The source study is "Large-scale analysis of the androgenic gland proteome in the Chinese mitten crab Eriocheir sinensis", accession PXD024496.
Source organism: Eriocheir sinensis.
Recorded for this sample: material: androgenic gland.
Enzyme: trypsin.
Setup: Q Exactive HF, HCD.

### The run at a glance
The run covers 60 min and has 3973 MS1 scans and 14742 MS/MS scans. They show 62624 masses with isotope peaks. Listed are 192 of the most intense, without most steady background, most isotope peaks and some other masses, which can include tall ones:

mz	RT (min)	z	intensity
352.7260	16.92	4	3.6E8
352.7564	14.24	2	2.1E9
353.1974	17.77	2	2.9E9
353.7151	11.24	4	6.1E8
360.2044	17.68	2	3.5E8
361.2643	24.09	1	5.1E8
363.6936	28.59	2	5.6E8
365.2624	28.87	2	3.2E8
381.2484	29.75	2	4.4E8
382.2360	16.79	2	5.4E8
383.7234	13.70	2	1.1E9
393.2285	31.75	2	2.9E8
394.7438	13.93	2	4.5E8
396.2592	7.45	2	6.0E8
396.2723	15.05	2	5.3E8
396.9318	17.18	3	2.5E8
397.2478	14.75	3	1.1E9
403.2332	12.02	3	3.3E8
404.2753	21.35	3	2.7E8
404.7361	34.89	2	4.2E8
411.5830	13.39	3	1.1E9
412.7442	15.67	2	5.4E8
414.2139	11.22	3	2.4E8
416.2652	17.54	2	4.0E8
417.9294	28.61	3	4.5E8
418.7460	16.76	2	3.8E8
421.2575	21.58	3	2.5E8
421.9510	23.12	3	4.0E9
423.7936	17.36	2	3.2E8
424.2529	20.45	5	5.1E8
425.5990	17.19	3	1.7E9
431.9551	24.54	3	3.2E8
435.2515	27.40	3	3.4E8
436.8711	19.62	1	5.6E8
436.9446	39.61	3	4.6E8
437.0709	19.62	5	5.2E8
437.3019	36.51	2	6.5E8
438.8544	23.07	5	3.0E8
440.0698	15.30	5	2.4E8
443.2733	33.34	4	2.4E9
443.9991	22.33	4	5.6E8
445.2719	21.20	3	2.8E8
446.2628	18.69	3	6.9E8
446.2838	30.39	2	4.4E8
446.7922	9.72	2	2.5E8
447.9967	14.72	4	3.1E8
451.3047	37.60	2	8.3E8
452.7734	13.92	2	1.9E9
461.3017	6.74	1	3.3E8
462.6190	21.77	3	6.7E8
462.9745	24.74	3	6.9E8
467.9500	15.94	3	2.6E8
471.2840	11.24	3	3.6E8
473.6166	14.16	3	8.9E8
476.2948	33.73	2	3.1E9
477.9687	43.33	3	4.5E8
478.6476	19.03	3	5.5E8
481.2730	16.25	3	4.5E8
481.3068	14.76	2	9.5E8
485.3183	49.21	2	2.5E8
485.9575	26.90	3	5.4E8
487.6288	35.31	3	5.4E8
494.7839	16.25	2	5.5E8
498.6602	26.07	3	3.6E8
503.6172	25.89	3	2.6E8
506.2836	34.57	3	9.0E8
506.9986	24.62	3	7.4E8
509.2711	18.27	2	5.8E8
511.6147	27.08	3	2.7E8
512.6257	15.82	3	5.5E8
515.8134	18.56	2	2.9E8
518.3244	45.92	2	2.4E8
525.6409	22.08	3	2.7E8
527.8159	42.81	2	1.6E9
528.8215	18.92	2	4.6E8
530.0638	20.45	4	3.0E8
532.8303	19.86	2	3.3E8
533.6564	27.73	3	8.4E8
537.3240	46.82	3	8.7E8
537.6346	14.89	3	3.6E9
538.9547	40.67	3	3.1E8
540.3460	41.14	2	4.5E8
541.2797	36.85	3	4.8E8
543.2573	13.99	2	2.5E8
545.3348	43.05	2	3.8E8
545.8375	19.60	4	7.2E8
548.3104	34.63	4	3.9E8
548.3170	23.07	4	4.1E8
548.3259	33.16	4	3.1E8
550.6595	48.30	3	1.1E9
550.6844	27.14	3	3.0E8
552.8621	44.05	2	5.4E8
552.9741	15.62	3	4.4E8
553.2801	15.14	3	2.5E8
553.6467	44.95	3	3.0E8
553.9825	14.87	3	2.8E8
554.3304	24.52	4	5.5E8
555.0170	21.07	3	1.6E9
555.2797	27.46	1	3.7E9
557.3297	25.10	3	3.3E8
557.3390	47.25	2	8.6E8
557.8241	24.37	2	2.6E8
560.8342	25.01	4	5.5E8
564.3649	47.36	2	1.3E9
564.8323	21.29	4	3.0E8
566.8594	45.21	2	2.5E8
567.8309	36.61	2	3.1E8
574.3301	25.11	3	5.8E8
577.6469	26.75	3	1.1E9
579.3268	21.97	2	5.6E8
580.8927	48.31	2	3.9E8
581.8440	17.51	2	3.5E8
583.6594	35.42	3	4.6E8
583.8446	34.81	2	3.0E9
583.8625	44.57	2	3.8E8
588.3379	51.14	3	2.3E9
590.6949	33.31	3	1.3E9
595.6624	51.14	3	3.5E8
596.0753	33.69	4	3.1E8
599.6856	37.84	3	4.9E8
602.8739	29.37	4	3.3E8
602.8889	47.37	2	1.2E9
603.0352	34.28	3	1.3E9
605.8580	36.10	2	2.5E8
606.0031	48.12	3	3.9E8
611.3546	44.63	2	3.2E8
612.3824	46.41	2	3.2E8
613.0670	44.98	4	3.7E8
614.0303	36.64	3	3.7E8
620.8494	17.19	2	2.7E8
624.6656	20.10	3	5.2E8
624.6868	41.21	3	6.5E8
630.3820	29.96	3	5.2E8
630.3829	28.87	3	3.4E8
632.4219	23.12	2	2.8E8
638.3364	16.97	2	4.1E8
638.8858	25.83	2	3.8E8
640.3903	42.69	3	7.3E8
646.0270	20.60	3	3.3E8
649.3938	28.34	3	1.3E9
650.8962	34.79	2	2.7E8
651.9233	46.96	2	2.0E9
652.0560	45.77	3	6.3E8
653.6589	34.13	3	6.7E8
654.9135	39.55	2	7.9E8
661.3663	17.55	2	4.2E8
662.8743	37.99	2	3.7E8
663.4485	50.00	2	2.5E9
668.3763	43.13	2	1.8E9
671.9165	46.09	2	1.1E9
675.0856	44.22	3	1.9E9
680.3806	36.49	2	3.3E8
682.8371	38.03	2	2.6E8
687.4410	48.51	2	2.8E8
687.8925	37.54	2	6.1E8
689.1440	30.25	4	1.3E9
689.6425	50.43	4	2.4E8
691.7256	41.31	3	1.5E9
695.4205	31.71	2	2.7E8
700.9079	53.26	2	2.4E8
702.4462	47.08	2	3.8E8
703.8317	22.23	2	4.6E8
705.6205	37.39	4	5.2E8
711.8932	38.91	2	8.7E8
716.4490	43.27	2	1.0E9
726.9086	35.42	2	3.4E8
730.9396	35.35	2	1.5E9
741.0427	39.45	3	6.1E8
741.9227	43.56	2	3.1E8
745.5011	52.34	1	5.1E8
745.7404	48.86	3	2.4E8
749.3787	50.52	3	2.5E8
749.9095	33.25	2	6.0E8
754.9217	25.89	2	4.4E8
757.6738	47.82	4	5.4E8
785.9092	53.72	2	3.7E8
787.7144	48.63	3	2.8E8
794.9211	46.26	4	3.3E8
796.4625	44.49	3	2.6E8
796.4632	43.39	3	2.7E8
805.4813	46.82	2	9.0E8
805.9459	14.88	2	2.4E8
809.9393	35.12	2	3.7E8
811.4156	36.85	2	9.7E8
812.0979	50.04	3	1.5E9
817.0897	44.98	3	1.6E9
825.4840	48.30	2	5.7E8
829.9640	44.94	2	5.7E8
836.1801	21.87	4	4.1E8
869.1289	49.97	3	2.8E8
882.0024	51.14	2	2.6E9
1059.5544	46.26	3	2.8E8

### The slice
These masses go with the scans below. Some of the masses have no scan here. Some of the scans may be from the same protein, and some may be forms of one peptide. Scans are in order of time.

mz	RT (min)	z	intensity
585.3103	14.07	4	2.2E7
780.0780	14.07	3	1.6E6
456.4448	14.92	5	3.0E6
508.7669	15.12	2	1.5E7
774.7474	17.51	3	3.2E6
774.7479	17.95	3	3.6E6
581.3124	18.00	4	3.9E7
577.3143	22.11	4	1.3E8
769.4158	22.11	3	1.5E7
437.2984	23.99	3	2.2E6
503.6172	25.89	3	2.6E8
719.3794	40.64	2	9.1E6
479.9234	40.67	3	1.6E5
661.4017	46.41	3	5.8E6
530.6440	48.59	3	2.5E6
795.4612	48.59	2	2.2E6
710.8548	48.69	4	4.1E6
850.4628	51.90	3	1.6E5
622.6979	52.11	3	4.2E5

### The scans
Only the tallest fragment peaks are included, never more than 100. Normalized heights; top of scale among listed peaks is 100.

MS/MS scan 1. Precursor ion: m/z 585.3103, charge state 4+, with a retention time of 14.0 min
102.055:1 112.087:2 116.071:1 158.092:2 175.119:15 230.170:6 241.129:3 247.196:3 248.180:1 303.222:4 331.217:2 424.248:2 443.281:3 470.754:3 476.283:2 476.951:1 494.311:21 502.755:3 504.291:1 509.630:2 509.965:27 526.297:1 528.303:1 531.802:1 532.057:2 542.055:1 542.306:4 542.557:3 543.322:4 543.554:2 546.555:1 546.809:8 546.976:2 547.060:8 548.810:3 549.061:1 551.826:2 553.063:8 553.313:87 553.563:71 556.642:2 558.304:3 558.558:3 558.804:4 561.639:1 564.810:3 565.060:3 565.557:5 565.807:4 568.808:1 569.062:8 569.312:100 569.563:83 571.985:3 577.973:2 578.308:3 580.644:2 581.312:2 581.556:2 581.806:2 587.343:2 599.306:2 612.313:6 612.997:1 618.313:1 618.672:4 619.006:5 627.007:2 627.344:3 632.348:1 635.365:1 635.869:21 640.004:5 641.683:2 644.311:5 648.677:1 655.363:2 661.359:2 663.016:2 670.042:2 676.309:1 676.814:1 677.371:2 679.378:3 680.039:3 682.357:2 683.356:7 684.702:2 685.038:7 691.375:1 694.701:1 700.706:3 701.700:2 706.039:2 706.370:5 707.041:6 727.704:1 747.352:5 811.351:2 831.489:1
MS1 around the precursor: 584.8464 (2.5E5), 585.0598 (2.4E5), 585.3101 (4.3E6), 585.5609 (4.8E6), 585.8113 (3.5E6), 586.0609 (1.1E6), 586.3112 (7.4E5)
Fragment matches: 175.119 y1, 543.322 y5, 494.311 y7++, 551.826 y8++, 587.343 y9++, 635.869 y10++, 424.248 y10+++, 476.283 y11+++, 509.965 y12+++, 571.985 y14+++, 502.755 y16++++, 331.217 b1, 811.351 b5, 676.309 b10++, 599.306 b12+++, 158.092 y1-NH3, 526.297 y5-NH3, 618.313 b4-CH4SO, 747.352 b5-CH4SO, 303.222 a1, 569.312 p-CH4SO++++, 102.055 E immonium, 112.087 R-NH3 immonium, 230.170 intact tag, 569.563 p-CH4SO++++ isotope, 676.814 b10++ isotope
Shortlist:
1. [+229.1629]-TM[+15.9949]M[+15.9949]GETRPADSK[+229.1629]PGTIR 99%
From: Nucleoside diphosphate kinase (E7CHR6, Eriocheir sinensis)

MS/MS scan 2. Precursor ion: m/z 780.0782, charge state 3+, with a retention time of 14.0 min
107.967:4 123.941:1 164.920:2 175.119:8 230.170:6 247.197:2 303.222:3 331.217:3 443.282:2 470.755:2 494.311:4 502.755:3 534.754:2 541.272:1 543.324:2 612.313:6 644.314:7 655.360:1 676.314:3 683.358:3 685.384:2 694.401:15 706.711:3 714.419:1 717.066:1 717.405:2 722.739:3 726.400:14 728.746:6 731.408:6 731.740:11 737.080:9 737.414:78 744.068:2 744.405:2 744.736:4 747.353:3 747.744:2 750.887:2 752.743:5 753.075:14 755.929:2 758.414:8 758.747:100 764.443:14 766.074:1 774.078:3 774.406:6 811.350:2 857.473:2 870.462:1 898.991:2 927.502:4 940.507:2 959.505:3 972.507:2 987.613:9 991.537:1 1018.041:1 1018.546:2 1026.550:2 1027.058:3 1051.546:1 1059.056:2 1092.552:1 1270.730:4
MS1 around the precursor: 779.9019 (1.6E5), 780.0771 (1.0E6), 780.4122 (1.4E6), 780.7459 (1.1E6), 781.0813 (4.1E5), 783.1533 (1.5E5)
Same neutral mass as scan 1, at another charge and at about the same time. The peaks in common include that scan's b1, b5, b10++, y1, y5 and y7++.
Fragment matches: 175.119 y1, 543.324 y5, 987.613 y7, 494.311 y7++, 1270.730 y10, 764.443 y12++, 857.473 y14++, 331.217 b1, 811.350 b5, 534.754 b7++, 676.314 b10++, 755.929 y12-NH3++, 747.353 b5-CH4SO, 303.222 a1, 758.747 p-CH4SO+++, 774.078 p-H2O+++, 774.406 p-NH3+++, 230.170 intact tag
Shortlist:
1. [+229.1629]-TM[+15.9949]M[+15.9949]GETRPADSK[+229.1629]PGTIR 90%
From: Nucleoside diphosphate kinase (E7CHR6, Eriocheir sinensis)

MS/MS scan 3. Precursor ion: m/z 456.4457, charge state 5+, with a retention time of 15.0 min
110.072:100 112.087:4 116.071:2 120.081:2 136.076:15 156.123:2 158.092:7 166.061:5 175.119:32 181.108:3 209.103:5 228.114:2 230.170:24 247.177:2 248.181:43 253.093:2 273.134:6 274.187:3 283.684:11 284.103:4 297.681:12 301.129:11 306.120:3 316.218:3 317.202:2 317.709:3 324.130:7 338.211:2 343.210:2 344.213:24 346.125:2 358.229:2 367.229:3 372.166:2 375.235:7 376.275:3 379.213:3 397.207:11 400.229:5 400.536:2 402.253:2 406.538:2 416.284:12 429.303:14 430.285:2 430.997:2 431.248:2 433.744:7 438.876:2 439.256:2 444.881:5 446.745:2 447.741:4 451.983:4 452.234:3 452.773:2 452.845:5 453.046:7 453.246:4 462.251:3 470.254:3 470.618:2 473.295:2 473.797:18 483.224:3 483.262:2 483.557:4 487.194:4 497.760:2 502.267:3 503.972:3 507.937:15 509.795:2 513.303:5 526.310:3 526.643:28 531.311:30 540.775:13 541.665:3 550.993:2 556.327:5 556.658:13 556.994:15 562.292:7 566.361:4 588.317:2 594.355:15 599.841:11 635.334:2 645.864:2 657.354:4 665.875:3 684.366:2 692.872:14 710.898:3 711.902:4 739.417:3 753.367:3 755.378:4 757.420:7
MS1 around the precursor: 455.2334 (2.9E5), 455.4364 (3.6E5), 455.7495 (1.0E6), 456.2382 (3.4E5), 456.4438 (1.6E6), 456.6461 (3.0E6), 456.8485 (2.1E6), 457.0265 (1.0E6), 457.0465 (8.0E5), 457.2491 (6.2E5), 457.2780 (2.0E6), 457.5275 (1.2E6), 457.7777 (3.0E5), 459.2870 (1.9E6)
Fragment matches: 175.119 y1, 274.187 y2, 375.235 y3, 416.284 y5++, 473.797 y6++, 531.311 y7++, 599.841 y8++, 400.229 y8+++, 657.354 y9++, 692.872 y10++, 462.251 y10+++, 507.937 y11+++, 562.292 y12+++, 344.213 b1, 594.355 b3, 297.681 b3++, 757.420 b4, 379.213 b4++, 447.741 b5++, 483.262 b6++, 540.775 b7++, 406.538 b8+++, 444.881 b9+++, 483.224 b10+++, 635.334 b12+++, 158.092 y1-NH3, 684.366 y10-NH3++, 316.218 a1, 429.303 a2, 566.361 a3, 452.845 p-H2O^5, 453.046 p-NH3^5, 181.108 internal HA-CO, 209.103 internal HA, 253.093 internal DH, 273.134 internal HY-CO, 301.129 internal HY, 324.130 internal HAD, 372.166 internal YHA, 473.295 internal DK[+229.1629], 487.194 internal YHAD, 588.317 internal DDK[+229.1629], 110.072 H immonium, 112.087 R-NH3 immonium, 136.076 Y immonium, 230.170 intact tag, 453.246 p-NH3^5 isotope, 483.557 b10+++ isotope
Shortlist:
1. [+229.1629]-NIHYHADHDDK[+229.1629]VTVR 99%
From: Hemocyanin subunit 1 (A0A8K1X2Y2, Eriocheir sinensis)

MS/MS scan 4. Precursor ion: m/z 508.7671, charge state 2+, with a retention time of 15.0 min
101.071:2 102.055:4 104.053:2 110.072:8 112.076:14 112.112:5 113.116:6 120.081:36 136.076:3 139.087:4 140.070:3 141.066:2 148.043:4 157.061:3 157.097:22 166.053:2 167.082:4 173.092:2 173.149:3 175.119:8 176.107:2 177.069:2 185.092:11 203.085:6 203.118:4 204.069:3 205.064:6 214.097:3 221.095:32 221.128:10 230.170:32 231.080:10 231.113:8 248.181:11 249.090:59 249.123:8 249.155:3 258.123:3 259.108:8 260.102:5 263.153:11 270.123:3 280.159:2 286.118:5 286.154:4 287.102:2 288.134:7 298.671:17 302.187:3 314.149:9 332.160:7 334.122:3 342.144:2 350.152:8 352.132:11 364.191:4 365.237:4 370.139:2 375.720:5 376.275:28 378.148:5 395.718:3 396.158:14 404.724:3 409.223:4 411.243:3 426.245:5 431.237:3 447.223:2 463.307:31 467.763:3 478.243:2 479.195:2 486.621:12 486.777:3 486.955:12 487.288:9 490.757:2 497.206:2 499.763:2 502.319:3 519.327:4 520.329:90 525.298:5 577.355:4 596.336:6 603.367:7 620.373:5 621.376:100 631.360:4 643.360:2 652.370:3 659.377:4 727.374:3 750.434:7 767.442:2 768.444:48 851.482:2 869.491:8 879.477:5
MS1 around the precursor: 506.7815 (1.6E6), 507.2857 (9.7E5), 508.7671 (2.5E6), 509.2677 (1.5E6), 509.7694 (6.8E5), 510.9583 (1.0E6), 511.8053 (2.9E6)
Fragment matches: 376.275 y1, 463.307 y2, 520.329 y3, 621.376 y4, 768.444 y5, 869.491 y6, 249.090 b2, 396.158 b3, 497.206 b4, 502.319 y3-H2O, 603.367 y4-H2O, 302.187 y4-H2O++, 750.434 y5-H2O, 375.720 y5-H2O++, 851.482 y6-H2O, 426.245 y6-H2O++, 185.092 b2-CH4SO, 231.080 b2-H2O, 332.160 b3-CH4SO, 378.148 b3-H2O, 479.195 b4-H2O, 221.095 a2, 499.763 p-H2O++, 221.128 internal TF-CO, 231.113 internal TF-H2O, 249.123 internal TF, 104.053 M immonium, 120.081 F immonium, 230.170 intact tag
Shortlist:
1. M[+15.9949]TFTGSK[+229.1629] 99%
From: Hemocyanin subunit 1 (A0A8K1X2Y2, Eriocheir sinensis)

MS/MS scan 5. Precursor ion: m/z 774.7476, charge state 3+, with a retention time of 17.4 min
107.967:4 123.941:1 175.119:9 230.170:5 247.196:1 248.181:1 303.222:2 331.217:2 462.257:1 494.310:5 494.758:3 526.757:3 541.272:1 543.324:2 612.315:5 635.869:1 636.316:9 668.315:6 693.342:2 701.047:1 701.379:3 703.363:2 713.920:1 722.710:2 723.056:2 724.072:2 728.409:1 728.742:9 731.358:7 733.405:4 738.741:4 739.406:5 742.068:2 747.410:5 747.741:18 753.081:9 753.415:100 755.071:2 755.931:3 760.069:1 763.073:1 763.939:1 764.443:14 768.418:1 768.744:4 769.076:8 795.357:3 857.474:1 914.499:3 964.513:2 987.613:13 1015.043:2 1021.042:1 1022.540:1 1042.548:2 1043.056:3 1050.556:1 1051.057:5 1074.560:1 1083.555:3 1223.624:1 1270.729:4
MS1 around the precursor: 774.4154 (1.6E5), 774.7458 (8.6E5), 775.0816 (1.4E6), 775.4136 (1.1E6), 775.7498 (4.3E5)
Against scan 1, the neutral mass is about 15.99 Da lighter. Recurring here: scan 1's b1, y1, y5, y7++ and y10++. Moved by the same mass, divided by the ion's charge: that scan's b5 to 795.357, b10++ to 668.315.
Fragment matches: 175.119 y1, 543.324 y5, 987.613 y7, 494.310 y7++, 1270.729 y10, 635.869 y10++, 713.920 y11++, 764.443 y12++, 857.474 y14++, 331.217 b1, 462.257 b2, 795.357 b5, 526.757 b7++, 668.315 b10++, 1074.560 b16++, 755.931 y12-NH3++, 731.358 b5-CH4SO, 303.222 a1, 753.415 p-CH4SO+++, 768.744 p-H2O+++, 769.076 p-NH3+++, 728.409 internal PADSK[+229.1629], 230.170 intact tag
Shortlist:
1. [+229.1629]-TMM[+15.9949]GETRPADSK[+229.1629]PGTIR 95%
2. [+229.1629]-TM[+15.9949]MGETRPADSK[+229.1629]PGTIR 5%
The fragments leave the site open.
From: Nucleoside diphosphate kinase (E7CHR6, Eriocheir sinensis)

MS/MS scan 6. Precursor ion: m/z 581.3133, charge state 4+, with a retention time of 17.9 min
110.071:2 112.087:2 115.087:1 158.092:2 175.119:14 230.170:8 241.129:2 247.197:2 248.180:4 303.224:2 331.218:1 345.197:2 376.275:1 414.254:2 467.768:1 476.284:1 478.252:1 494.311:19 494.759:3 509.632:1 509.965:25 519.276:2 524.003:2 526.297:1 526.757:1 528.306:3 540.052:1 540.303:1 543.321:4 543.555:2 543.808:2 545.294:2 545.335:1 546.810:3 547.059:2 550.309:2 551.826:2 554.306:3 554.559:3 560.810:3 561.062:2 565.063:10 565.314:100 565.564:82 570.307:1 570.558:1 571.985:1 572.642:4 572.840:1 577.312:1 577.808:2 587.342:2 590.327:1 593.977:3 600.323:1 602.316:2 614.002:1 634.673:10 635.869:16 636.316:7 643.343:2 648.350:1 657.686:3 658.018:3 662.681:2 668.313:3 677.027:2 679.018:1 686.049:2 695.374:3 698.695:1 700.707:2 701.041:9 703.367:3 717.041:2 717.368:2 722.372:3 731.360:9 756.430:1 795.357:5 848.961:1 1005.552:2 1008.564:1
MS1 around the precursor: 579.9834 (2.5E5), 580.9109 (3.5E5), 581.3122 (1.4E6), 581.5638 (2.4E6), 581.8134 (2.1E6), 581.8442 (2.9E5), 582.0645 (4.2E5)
Same neutral mass as scan 5, at another charge and at about the same time. A modification may sit on another residue here, which would move the fragments between the two sites. The peaks in common include scan 5's b1, b5, b7++, b10++, y1, y5, y7++ and y10++.
Fragment matches: 175.119 y1, 543.321 y5, 494.311 y7++, 551.826 y8++, 587.342 y9++, 635.869 y10++, 476.284 y11+++, 509.965 y12+++, 571.985 y14+++, 331.218 b1, 478.252 b2, 795.357 b5, 526.757 b7++, 668.313 b10++, 593.977 b12+++, 679.018 b15+++, 158.092 y1-NH3, 526.297 y5-NH3, 848.961 y14-NH3++, 414.254 b2-CH4SO, 545.294 b3-CH4SO, 602.316 b4-CH4SO, 731.360 b5-CH4SO, 303.224 a1, 565.314 p-CH4SO++++, 112.087 R-NH3 immonium, 230.170 intact tag, 565.564 p-CH4SO++++ isotope
Shortlist:
1. [+229.1629]-TM[+15.9949]MGETRPADSK[+229.1629]PGTIR 90%
2. [+229.1629]-TMM[+15.9949]GETRPADSK[+229.1629]PGTIR 5%
The fragments leave the site open.
From: Nucleoside diphosphate kinase (E7CHR6, Eriocheir sinensis)

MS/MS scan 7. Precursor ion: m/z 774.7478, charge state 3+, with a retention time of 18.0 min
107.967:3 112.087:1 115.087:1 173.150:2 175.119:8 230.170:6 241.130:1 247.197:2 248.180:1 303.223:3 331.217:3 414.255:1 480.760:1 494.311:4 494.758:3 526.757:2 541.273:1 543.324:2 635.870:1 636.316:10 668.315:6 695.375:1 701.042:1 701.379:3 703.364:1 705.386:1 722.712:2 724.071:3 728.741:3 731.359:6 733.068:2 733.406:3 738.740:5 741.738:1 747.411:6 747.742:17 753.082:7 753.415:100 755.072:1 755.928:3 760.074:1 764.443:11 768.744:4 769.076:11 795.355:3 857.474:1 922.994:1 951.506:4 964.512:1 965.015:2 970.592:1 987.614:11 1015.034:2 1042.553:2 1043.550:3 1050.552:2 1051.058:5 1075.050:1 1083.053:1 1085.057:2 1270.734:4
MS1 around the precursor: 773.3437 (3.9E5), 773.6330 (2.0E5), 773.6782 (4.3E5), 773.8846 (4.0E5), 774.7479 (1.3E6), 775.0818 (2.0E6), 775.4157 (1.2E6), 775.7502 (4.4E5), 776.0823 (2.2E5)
The same precursor as scan 5. A modification may sit on another residue here, which would move the fragments between the two sites. The peaks in common include scan 5's y1, y5, y7, y7++, y10, y10++, y12++ and y14++.
Fragment matches: 175.119 y1, 543.324 y5, 987.614 y7, 494.311 y7++, 1270.734 y10, 635.870 y10++, 764.443 y12++, 857.474 y14++, 922.994 y15++, 331.217 b1, 795.355 b5, 526.757 b7++, 668.315 b10++, 970.592 y7-NH3, 755.928 y12-NH3++, 414.255 b2-CH4SO, 731.359 b5-CH4SO, 303.223 a1, 753.415 p-CH4SO+++, 768.744 p-H2O+++, 769.076 p-NH3+++, 112.087 R-NH3 immonium, 230.170 intact tag
Shortlist:
1. [+229.1629]-TM[+15.9949]MGETRPADSK[+229.1629]PGTIR 80%
2. [+229.1629]-TMM[+15.9949]GETRPADSK[+229.1629]PGTIR 15%
The fragments leave the site open.
From: Nucleoside diphosphate kinase (E7CHR6, Eriocheir sinensis)

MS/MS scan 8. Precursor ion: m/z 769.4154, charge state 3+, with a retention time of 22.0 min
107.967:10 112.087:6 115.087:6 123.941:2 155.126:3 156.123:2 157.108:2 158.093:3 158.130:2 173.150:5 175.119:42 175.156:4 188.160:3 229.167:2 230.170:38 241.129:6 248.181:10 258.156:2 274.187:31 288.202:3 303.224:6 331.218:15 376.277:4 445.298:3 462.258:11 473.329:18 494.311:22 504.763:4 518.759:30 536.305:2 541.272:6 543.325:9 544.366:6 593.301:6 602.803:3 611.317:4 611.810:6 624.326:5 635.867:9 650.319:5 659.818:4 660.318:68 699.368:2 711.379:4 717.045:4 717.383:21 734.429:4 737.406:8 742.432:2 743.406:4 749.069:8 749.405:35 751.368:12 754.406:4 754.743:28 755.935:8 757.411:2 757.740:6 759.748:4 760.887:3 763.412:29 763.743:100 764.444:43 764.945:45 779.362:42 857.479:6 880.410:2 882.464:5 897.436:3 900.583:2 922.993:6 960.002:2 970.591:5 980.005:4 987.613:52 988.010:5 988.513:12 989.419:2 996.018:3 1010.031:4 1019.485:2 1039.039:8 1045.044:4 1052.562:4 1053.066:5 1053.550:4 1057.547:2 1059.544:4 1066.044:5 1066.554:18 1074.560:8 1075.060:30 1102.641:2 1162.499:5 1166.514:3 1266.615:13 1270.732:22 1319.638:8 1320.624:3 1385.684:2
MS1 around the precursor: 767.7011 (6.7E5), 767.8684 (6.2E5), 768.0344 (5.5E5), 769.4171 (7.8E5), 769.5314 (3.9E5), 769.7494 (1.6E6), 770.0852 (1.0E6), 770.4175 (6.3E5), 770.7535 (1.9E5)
Compared with scan 5, the neutral mass is about 16.00 Da lighter. Shared peaks include scan 5's y1, y5, y7, y7++, y10, y10++, y12++ and y14++. Shifted by that mass, divided by the ion's charge: scan 5's b5 to 779.362, b7++ to 518.759, b10++ to 660.318.
Fragment matches: 175.119 y1, 288.202 y2, 543.325 y5, 900.583 y6, 987.613 y7, 494.311 y7++, 1102.641 y8, 1270.732 y10, 635.867 y10++, 764.444 y12++, 857.479 y14++, 922.993 y15++, 988.513 y16++, 331.218 b1, 462.258 b2, 593.301 b3, 650.319 b4, 779.362 b5, 880.410 b6, 518.759 b7++, 602.803 b9++, 1319.638 b10, 660.318 b10++, 882.464 b12++, 1010.031 b15++, 157.108 y1-H2O, 158.093 y1-NH3, 970.591 y7-NH3, 755.935 y12-NH3++, 980.005 y16-NH3++, 1019.485 b7-NH3, 303.224 a1, 751.368 a5, 763.412 p-H2O+++, 763.743 p-NH3+++, 258.156 internal TR, 445.298 internal SK[+229.1629], 112.087 R-NH3 immonium, 230.170 intact tag, 764.945 y12++ isotope
Shortlist:
1. [+229.1629]-TMMGETRPADSK[+229.1629]PGTIR 99%
From: Nucleoside diphosphate kinase (E7CHR6, Eriocheir sinensis)

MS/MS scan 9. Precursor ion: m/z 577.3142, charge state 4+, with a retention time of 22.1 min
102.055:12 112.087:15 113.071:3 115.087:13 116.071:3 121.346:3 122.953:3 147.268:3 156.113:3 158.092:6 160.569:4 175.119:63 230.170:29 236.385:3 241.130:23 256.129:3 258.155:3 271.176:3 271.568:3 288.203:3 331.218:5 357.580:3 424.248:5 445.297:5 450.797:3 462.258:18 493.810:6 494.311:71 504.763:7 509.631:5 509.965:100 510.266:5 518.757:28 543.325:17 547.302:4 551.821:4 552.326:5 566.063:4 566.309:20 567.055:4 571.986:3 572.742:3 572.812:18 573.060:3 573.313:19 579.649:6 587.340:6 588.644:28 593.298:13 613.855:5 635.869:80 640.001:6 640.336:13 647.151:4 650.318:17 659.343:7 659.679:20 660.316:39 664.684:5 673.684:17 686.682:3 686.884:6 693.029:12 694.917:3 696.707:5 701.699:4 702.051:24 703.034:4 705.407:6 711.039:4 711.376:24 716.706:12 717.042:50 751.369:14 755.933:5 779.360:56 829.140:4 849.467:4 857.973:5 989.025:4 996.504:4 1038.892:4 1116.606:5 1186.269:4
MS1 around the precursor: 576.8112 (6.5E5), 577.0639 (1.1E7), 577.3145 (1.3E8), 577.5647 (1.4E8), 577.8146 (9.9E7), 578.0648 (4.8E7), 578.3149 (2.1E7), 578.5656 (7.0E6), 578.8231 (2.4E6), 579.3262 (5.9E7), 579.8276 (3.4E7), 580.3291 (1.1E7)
Same neutral mass as scan 8, in a different charge state and at about the same time. The peaks in common include that scan's b5, b7++, b10++, y1, y2, y5, y7++ and y10++.
Fragment matches: 175.119 y1, 288.203 y2, 543.325 y5, 450.797 y6++, 494.311 y7++, 551.821 y8++, 587.340 y9++, 635.869 y10++, 424.248 y10+++, 509.965 y12+++, 571.986 y14+++, 659.343 y16+++, 331.218 b1, 462.258 b2, 593.298 b3, 650.318 b4, 779.360 b5, 518.757 b7++, 660.316 b10++, 588.644 b12+++, 640.001 b14+++, 673.684 b15+++, 711.376 b16+++, 158.092 y1-NH3, 271.176 y2-NH3, 705.407 y11-NH3++, 755.933 y12-NH3++, 751.369 a5, 572.812 p-H2O++++, 573.060 p-NH3++++, 256.129 internal PGT, 258.155 internal TR, 445.297 internal SK[+229.1629], 102.055 E immonium, 112.087 R-NH3 immonium, 230.170 intact tag, 640.336 b14+++ isotope
Shortlist:
1. [+229.1629]-TMMGETRPADSK[+229.1629]PGTIR 99%
From: Nucleoside diphosphate kinase (E7CHR6, Eriocheir sinensis)

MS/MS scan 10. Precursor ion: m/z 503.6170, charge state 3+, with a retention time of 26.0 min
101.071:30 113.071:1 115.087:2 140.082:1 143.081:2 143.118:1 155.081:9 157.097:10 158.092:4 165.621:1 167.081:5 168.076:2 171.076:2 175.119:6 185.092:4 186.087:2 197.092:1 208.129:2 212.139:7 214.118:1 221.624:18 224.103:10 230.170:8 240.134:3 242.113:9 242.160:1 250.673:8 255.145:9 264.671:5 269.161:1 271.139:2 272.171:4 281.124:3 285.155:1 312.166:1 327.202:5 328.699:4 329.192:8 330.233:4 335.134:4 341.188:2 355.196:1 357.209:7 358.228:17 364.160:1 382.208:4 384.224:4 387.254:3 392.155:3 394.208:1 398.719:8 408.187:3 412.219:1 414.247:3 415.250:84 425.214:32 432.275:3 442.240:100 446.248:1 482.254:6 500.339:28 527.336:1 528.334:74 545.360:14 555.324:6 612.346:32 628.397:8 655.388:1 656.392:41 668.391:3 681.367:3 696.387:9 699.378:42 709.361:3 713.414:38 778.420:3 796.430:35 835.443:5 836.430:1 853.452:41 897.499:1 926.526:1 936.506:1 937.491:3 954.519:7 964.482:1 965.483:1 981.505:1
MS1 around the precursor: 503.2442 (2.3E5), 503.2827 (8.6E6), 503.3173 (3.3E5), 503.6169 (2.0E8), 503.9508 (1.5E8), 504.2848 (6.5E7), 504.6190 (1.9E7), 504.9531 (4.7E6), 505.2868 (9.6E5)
Fragment matches: nothing assigned
Shortlist: not identified

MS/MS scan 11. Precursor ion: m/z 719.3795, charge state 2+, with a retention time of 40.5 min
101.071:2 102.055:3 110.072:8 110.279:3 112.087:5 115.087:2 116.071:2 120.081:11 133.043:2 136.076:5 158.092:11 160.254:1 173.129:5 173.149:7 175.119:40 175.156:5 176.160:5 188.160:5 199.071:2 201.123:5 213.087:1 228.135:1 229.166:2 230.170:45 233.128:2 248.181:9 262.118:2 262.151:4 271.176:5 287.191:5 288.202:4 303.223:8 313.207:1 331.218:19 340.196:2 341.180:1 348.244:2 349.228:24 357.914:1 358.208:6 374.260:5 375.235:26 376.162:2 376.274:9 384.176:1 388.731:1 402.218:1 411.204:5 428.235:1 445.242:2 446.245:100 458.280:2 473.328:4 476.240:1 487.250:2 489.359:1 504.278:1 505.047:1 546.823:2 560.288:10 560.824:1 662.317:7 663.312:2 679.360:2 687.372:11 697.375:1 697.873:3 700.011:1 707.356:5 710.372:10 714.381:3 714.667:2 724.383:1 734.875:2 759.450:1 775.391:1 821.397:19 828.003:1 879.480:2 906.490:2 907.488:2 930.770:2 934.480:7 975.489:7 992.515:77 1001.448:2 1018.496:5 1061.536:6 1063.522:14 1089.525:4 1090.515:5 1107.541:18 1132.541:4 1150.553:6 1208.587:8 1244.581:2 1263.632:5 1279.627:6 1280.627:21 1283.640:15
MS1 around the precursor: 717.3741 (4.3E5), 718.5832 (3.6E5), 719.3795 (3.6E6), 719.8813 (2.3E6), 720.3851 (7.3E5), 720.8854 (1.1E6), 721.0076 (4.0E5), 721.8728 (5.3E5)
Fragment matches: 175.119 y1, 288.202 y2, 375.235 y3, 504.278 y4, 992.515 y8, 1107.541 y9, 331.218 b1, 446.245 b2, 560.288 b3, 707.356 b4, 821.397 b5, 934.480 b6, 1063.522 b7, 1150.553 b8, 1263.632 b9, 158.092 y1-NH3, 271.176 y2-NH3, 358.208 y3-NH3, 487.250 y4-NH3, 714.381 y6-NH3, 975.489 y8-NH3, 1089.525 y9-H2O, 1090.515 y9-NH3, 428.235 b2-H2O, 1132.541 b8-H2O, 303.223 a1, 679.360 a4, 906.490 a6, 710.372 p-H2O++, 173.129 internal SL-CO, 201.123 internal SL, 228.135 internal NI, 262.118 internal NF, 376.162 internal NFN, 102.055 E immonium, 112.087 R-NH3 immonium, 120.081 F immonium, 230.170 intact tag, 907.488 a6 isotope
Shortlist:
1. [+229.1629]-TN[+0.9840]NFNIESLR 99%
From: Glycogen [starch] synthase (A0A6S4HKC6, Eriocheir sinensis)

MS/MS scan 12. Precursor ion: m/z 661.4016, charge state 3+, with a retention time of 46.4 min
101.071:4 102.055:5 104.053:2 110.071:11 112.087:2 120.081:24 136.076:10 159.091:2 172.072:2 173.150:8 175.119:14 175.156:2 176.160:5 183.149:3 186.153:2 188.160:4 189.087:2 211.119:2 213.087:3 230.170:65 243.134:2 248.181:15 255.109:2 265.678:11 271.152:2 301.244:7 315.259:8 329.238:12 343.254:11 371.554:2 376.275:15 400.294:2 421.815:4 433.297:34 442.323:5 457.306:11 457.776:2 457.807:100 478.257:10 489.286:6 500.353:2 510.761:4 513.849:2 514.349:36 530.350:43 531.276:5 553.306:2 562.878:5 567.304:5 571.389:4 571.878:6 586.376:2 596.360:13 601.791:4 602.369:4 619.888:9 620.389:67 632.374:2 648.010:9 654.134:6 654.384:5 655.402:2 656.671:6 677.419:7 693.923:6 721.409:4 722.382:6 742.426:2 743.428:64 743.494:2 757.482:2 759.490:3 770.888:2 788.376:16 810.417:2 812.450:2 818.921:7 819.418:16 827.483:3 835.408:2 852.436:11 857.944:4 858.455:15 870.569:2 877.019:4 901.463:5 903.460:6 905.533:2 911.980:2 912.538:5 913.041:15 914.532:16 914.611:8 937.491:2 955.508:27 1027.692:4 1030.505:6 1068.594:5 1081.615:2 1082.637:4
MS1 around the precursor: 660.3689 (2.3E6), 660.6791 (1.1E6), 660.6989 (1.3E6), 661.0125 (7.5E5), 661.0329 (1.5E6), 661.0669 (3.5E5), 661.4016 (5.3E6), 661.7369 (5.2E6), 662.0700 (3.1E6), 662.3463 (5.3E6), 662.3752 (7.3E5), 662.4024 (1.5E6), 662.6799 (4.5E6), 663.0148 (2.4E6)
Fragment matches: 376.275 y1, 433.297 y2, 596.360 y3, 743.428 y4, 858.455 y5, 955.508 y6, 478.257 y6++, 1068.594 y7, 827.483 y10++, 329.238 b1, 442.323 b2, 400.294 b3++, 914.611 b4, 457.807 b4++, 1027.692 b5, 514.349 b5++, 562.878 b6++, 620.389 b7++, 693.923 b8++, 301.244 a1, 655.402 p-H2O+++, 213.087 internal PN[+0.9840], 586.376 internal IK[+229.1629]D, 120.081 F immonium, 136.076 Y immonium, 230.170 intact tag
Shortlist:
1. [+229.1629]-VIK[+229.1629]DLPN[+0.9840]FYGK[+229.1629] 99%
From: Hemocyanin subunit 1 (A0A8K1X2Y2, Eriocheir sinensis)

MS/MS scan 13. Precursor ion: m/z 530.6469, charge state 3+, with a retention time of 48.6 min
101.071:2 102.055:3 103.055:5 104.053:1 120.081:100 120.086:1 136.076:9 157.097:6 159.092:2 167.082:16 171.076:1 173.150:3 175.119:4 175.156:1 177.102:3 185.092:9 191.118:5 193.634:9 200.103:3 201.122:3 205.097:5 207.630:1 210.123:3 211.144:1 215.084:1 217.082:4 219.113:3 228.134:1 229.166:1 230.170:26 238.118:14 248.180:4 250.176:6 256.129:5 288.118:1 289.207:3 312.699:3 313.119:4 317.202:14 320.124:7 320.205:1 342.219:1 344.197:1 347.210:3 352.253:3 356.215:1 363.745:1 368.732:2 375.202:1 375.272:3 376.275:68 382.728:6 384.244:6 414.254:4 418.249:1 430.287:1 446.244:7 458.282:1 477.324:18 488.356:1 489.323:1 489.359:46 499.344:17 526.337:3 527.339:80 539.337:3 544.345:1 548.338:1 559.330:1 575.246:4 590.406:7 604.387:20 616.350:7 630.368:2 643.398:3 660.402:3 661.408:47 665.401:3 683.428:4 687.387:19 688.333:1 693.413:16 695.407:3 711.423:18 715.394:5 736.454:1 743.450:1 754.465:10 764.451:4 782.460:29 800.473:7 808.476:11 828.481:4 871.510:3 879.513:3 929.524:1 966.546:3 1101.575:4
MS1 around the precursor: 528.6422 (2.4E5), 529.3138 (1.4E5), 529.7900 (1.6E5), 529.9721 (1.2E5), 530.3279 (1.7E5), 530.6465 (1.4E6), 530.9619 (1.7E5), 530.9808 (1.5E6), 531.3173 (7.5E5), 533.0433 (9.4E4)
Fragment matches: 376.275 y1, 489.359 y2, 604.387 y3, 661.408 y4, 808.476 y5, 879.513 y6, 966.546 y7, 317.202 b1, 414.254 b2, 527.339 b3, 711.423 b5, 782.460 b6, 929.524 b7, 1101.575 b9, 643.398 y4-H2O, 693.413 b5-H2O, 764.451 b6-H2O, 289.207 a1, 499.344 a3, 683.428 a5, 754.465 a6, 157.097 internal PS-CO, 167.082 internal PS-H2O, 177.102 internal FG-CO, 185.092 internal PS, 191.118 internal AF-CO, 205.097 internal FG, 211.144 internal PI, 219.113 internal AF, 238.118 internal PSA-H2O, 256.129 internal PSA, 320.124 internal FGD, 575.246 internal PSAFGD, 120.081 F immonium, 230.170 intact tag
Shortlist:
1. [+229.1629]-SPIPSAFGDLK[+229.1629] 99%
From: Hemocyanin subunit 1 (A0A8K1X2Y2, Eriocheir sinensis)

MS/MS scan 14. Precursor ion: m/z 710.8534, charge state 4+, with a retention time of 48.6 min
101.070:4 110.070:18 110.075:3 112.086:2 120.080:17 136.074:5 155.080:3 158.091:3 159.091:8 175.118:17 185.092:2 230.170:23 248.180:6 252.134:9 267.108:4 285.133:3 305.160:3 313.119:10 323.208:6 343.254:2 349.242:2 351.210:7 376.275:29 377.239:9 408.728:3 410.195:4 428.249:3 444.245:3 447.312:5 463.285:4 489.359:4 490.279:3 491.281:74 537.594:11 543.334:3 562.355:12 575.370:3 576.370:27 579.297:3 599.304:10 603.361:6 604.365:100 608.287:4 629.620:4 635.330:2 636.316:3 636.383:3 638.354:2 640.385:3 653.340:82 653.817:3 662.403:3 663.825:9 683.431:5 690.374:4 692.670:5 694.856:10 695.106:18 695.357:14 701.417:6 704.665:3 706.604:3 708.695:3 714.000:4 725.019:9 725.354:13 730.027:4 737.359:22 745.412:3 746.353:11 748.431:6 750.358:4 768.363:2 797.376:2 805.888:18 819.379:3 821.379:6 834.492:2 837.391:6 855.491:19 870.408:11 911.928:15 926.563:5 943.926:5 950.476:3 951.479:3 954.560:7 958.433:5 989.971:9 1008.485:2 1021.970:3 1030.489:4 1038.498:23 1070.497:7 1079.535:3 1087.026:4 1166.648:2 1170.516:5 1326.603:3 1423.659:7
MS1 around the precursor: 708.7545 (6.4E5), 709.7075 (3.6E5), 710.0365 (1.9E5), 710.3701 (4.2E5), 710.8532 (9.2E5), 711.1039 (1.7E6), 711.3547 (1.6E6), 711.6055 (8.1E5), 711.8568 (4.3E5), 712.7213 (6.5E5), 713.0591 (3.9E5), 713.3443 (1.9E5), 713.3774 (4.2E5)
Fragment matches: 175.118 y1, 653.340 y5, 768.363 y6, 599.304 y10++, 663.825 y11++, 737.359 y12++, 805.888 y13++, 537.594 y13+++, 870.408 y14++, 943.926 y15++, 629.620 y15+++, 1021.970 y17++, 1070.497 y18++, 714.000 y18+++, 746.353 y19+++, 377.239 b1, 491.281 b2, 604.365 b3, 701.417 b4, 855.491 b6, 954.560 b7, 730.027 b17+++, 158.091 y1-NH3, 305.160 y2-NH3, 635.330 y5-H2O, 636.316 y5-NH3, 750.358 y6-H2O, 1008.485 y8-NH3, 1079.535 y9-NH3, 797.376 y13-NH3++, 911.928 y15-CH4SO++, 989.971 y17-CH4SO++, 1038.498 y18-CH4SO++, 349.242 a1, 463.285 a2, 576.370 a3, 926.563 a7, 694.856 p-CH4SO++++, 706.604 p-NH3++++, 155.080 internal PG, 185.092 internal PS, 252.134 internal PPG, 267.108 internal EH, 285.133 internal HF, 110.070 H immonium, 112.086 R-NH3 immonium, 120.080 F immonium, 230.170 intact tag, 695.106 p-CH4SO++++ isotope, 695.357 p-CH4SO++++ 2nd isotope
Shortlist:
1. [+229.1629]-FNLPPGVM[+15.9949]EHFETATRDPSFFR 99%
From: Hemocyanin subunit 1 (A0A8K1X2Y2, Eriocheir sinensis)

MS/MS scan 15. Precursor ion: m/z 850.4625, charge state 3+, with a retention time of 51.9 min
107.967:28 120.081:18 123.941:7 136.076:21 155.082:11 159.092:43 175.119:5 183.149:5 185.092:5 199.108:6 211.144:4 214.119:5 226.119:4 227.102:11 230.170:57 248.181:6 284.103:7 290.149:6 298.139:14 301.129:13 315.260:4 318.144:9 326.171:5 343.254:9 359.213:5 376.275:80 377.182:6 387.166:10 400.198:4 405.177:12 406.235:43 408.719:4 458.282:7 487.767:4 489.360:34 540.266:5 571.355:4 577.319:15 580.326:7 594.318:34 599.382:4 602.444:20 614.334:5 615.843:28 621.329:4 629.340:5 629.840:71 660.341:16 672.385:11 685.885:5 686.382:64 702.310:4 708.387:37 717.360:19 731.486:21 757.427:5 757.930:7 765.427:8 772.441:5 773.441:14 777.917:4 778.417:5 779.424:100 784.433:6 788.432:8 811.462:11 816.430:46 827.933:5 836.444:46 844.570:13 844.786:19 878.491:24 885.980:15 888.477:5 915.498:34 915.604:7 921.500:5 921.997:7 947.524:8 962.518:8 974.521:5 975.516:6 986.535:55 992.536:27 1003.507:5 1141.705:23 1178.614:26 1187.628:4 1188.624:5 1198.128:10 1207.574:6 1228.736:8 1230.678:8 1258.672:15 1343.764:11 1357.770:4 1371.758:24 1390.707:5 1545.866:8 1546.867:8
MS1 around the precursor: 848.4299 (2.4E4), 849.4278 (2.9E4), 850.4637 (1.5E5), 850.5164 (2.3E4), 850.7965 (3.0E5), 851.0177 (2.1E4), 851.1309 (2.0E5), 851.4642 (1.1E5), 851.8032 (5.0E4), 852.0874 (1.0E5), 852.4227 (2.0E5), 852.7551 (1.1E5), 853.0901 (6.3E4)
Fragment matches: 376.275 y1, 708.387 y3, 779.424 y4, 878.491 y5, 992.536 y6, 1178.614 y7, 788.432 y11++, 599.382 b3, 811.462 b5, 406.235 b5++, 974.521 b6, 487.767 b6++, 1187.628 b8, 594.318 b8++, 1258.672 b9, 629.840 b9++, 1371.758 b10, 686.382 b10++, 836.444 b12++, 885.980 b13++, 921.500 b14++, 577.319 y2-NH3, 975.516 y6-NH3, 621.329 b9-NH3++, 827.933 b12-NH3++, 1230.678 a9, 1343.764 a10, 844.786 p-NH3+++, 214.119 internal VN, 301.129 internal WN, 377.182 internal YVN, 400.198 internal WNV, 136.076 Y immonium, 159.092 W immonium, 230.170 intact tag, 921.997 b14++ isotope, 1188.624 b8 isotope
Shortlist:
1. [+229.1629]-NVRPDYVNAIWNVANW[+31.9898]K[+229.1629] 90%
From: Superoxide dismutase (I6VM78, Eriocheir sinensis)

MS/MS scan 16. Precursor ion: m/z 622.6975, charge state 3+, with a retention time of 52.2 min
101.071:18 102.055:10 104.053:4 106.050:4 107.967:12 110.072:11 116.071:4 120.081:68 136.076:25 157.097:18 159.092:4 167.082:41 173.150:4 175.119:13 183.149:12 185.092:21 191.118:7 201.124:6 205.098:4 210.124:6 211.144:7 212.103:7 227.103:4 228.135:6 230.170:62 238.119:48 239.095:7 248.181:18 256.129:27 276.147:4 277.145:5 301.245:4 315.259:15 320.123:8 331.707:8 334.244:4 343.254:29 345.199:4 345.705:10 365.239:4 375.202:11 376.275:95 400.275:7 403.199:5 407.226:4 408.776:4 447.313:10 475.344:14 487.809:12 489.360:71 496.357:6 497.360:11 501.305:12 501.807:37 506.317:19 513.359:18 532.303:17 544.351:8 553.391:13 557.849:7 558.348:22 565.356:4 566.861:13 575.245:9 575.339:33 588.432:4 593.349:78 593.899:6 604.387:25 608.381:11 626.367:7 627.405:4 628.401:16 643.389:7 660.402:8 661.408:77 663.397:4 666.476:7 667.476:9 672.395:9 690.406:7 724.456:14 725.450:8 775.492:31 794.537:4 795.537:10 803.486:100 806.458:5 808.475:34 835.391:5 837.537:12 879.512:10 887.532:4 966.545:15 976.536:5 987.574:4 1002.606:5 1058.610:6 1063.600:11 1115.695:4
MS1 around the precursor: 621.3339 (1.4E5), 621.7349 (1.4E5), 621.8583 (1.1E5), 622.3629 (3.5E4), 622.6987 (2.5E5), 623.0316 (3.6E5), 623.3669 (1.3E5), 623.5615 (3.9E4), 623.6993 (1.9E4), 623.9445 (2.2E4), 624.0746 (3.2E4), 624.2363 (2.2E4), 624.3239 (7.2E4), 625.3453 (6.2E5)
Relative to scan 13, this peptide measures about 276.15 Da heavier. Shared peaks include that scan's y1, y2, y3, y4, y5, y6 and y7. Moved by the same mass: that scan's b1 to 593.349 (b3 here), b2 to 690.406 (b4 here), b3 to 803.486 (b5 here), b5 to 987.574 (b7 here), b6 to 1058.610 (b8 here).
Fragment matches: 376.275 y1, 489.360 y2, 604.387 y3, 661.408 y4, 808.475 y5, 879.512 y6, 966.545 y7, 1063.600 y8, 532.303 y8++, 343.254 b1, 506.317 b2, 593.349 b3, 690.406 b4, 803.486 b5, 987.574 b7, 1058.610 b8, 575.339 b3-H2O, 672.395 b4-H2O, 315.259 a1, 565.356 a3, 775.492 a5, 157.097 internal SP-CO, 167.082 internal SP-H2O, 183.149 internal PI-CO, 185.092 internal SP, 205.098 internal FG, 211.144 internal PI, 238.119 internal PSA-H2O, 256.129 internal PSA, 320.123 internal FGD, 403.199 internal PSAF, 575.245 internal PSAFGD, 120.081 F immonium, 136.076 Y immonium, 230.170 intact tag
Shortlist:
1. [+229.1629]-IYSPIPSAFGDLK[+229.1629] 99%
From: Hemocyanin subunit 1 (A0A8K1X2Y2, Eriocheir sinensis)

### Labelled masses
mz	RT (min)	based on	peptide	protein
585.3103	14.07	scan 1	[+229.1629]-TM[+15.9949]M[+15.9949]GETRPADSK[+229.1629]PGTIR	Nucleoside diphosphate kinase (E7CHR6)
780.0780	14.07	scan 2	[+229.1629]-TM[+15.9949]M[+15.9949]GETRPADSK[+229.1629]PGTIR	Nucleoside diphosphate kinase (E7CHR6)
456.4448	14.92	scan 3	[+229.1629]-NIHYHADHDDK[+229.1629]VTVR	Hemocyanin subunit 1 (A0A8K1X2Y2)
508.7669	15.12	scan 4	M[+15.9949]TFTGSK[+229.1629]	Hemocyanin subunit 1 (A0A8K1X2Y2)
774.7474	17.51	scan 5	[+229.1629]-TMM[+15.9949]GETRPADSK[+229.1629]PGTIR (site uncertain)	Nucleoside diphosphate kinase (E7CHR6)
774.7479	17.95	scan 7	[+229.1629]-TM[+15.9949]MGETRPADSK[+229.1629]PGTIR (site uncertain)	Nucleoside diphosphate kinase (E7CHR6)
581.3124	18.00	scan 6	[+229.1629]-TM[+15.9949]MGETRPADSK[+229.1629]PGTIR (site uncertain)	Nucleoside diphosphate kinase (E7CHR6)
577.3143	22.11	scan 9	[+229.1629]-TMMGETRPADSK[+229.1629]PGTIR	Nucleoside diphosphate kinase (E7CHR6)
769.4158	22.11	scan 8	[+229.1629]-TMMGETRPADSK[+229.1629]PGTIR	Nucleoside diphosphate kinase (E7CHR6)
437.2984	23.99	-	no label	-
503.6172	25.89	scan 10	no label	-
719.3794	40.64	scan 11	[+229.1629]-TN[+0.9840]NFNIESLR	Glycogen [starch] synthase (A0A6S4HKC6)
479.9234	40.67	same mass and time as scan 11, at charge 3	[+229.1629]-TN[+0.9840]NFNIESLR	Glycogen [starch] synthase (A0A6S4HKC6)
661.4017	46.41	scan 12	[+229.1629]-VIK[+229.1629]DLPN[+0.9840]FYGK[+229.1629]	Hemocyanin subunit 1 (A0A8K1X2Y2)
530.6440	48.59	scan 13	[+229.1629]-SPIPSAFGDLK[+229.1629]	Hemocyanin subunit 1 (A0A8K1X2Y2)
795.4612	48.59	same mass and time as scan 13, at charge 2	[+229.1629]-SPIPSAFGDLK[+229.1629]	Hemocyanin subunit 1 (A0A8K1X2Y2)
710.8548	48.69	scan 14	[+229.1629]-FNLPPGVM[+15.9949]EHFETATRDPSFFR	Hemocyanin subunit 1 (A0A8K1X2Y2)
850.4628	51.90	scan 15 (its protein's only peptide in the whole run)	[+229.1629]-NVRPDYVNAIWNVANW[+31.9898]K[+229.1629]	Superoxide dismutase (I6VM78) (rests on one peptide)
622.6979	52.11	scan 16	[+229.1629]-IYSPIPSAFGDLK[+229.1629]	Hemocyanin subunit 1 (A0A8K1X2Y2)

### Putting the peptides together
- Scans 3, 4, 12, 13, 14 and 16: 6 peptides of Hemocyanin subunit 1 (A0A8K1X2Y2, Eriocheir sinensis). These scans cover residues 21-33, 169-175, 359-380, 460-474 and 629-639 of its 649 residues.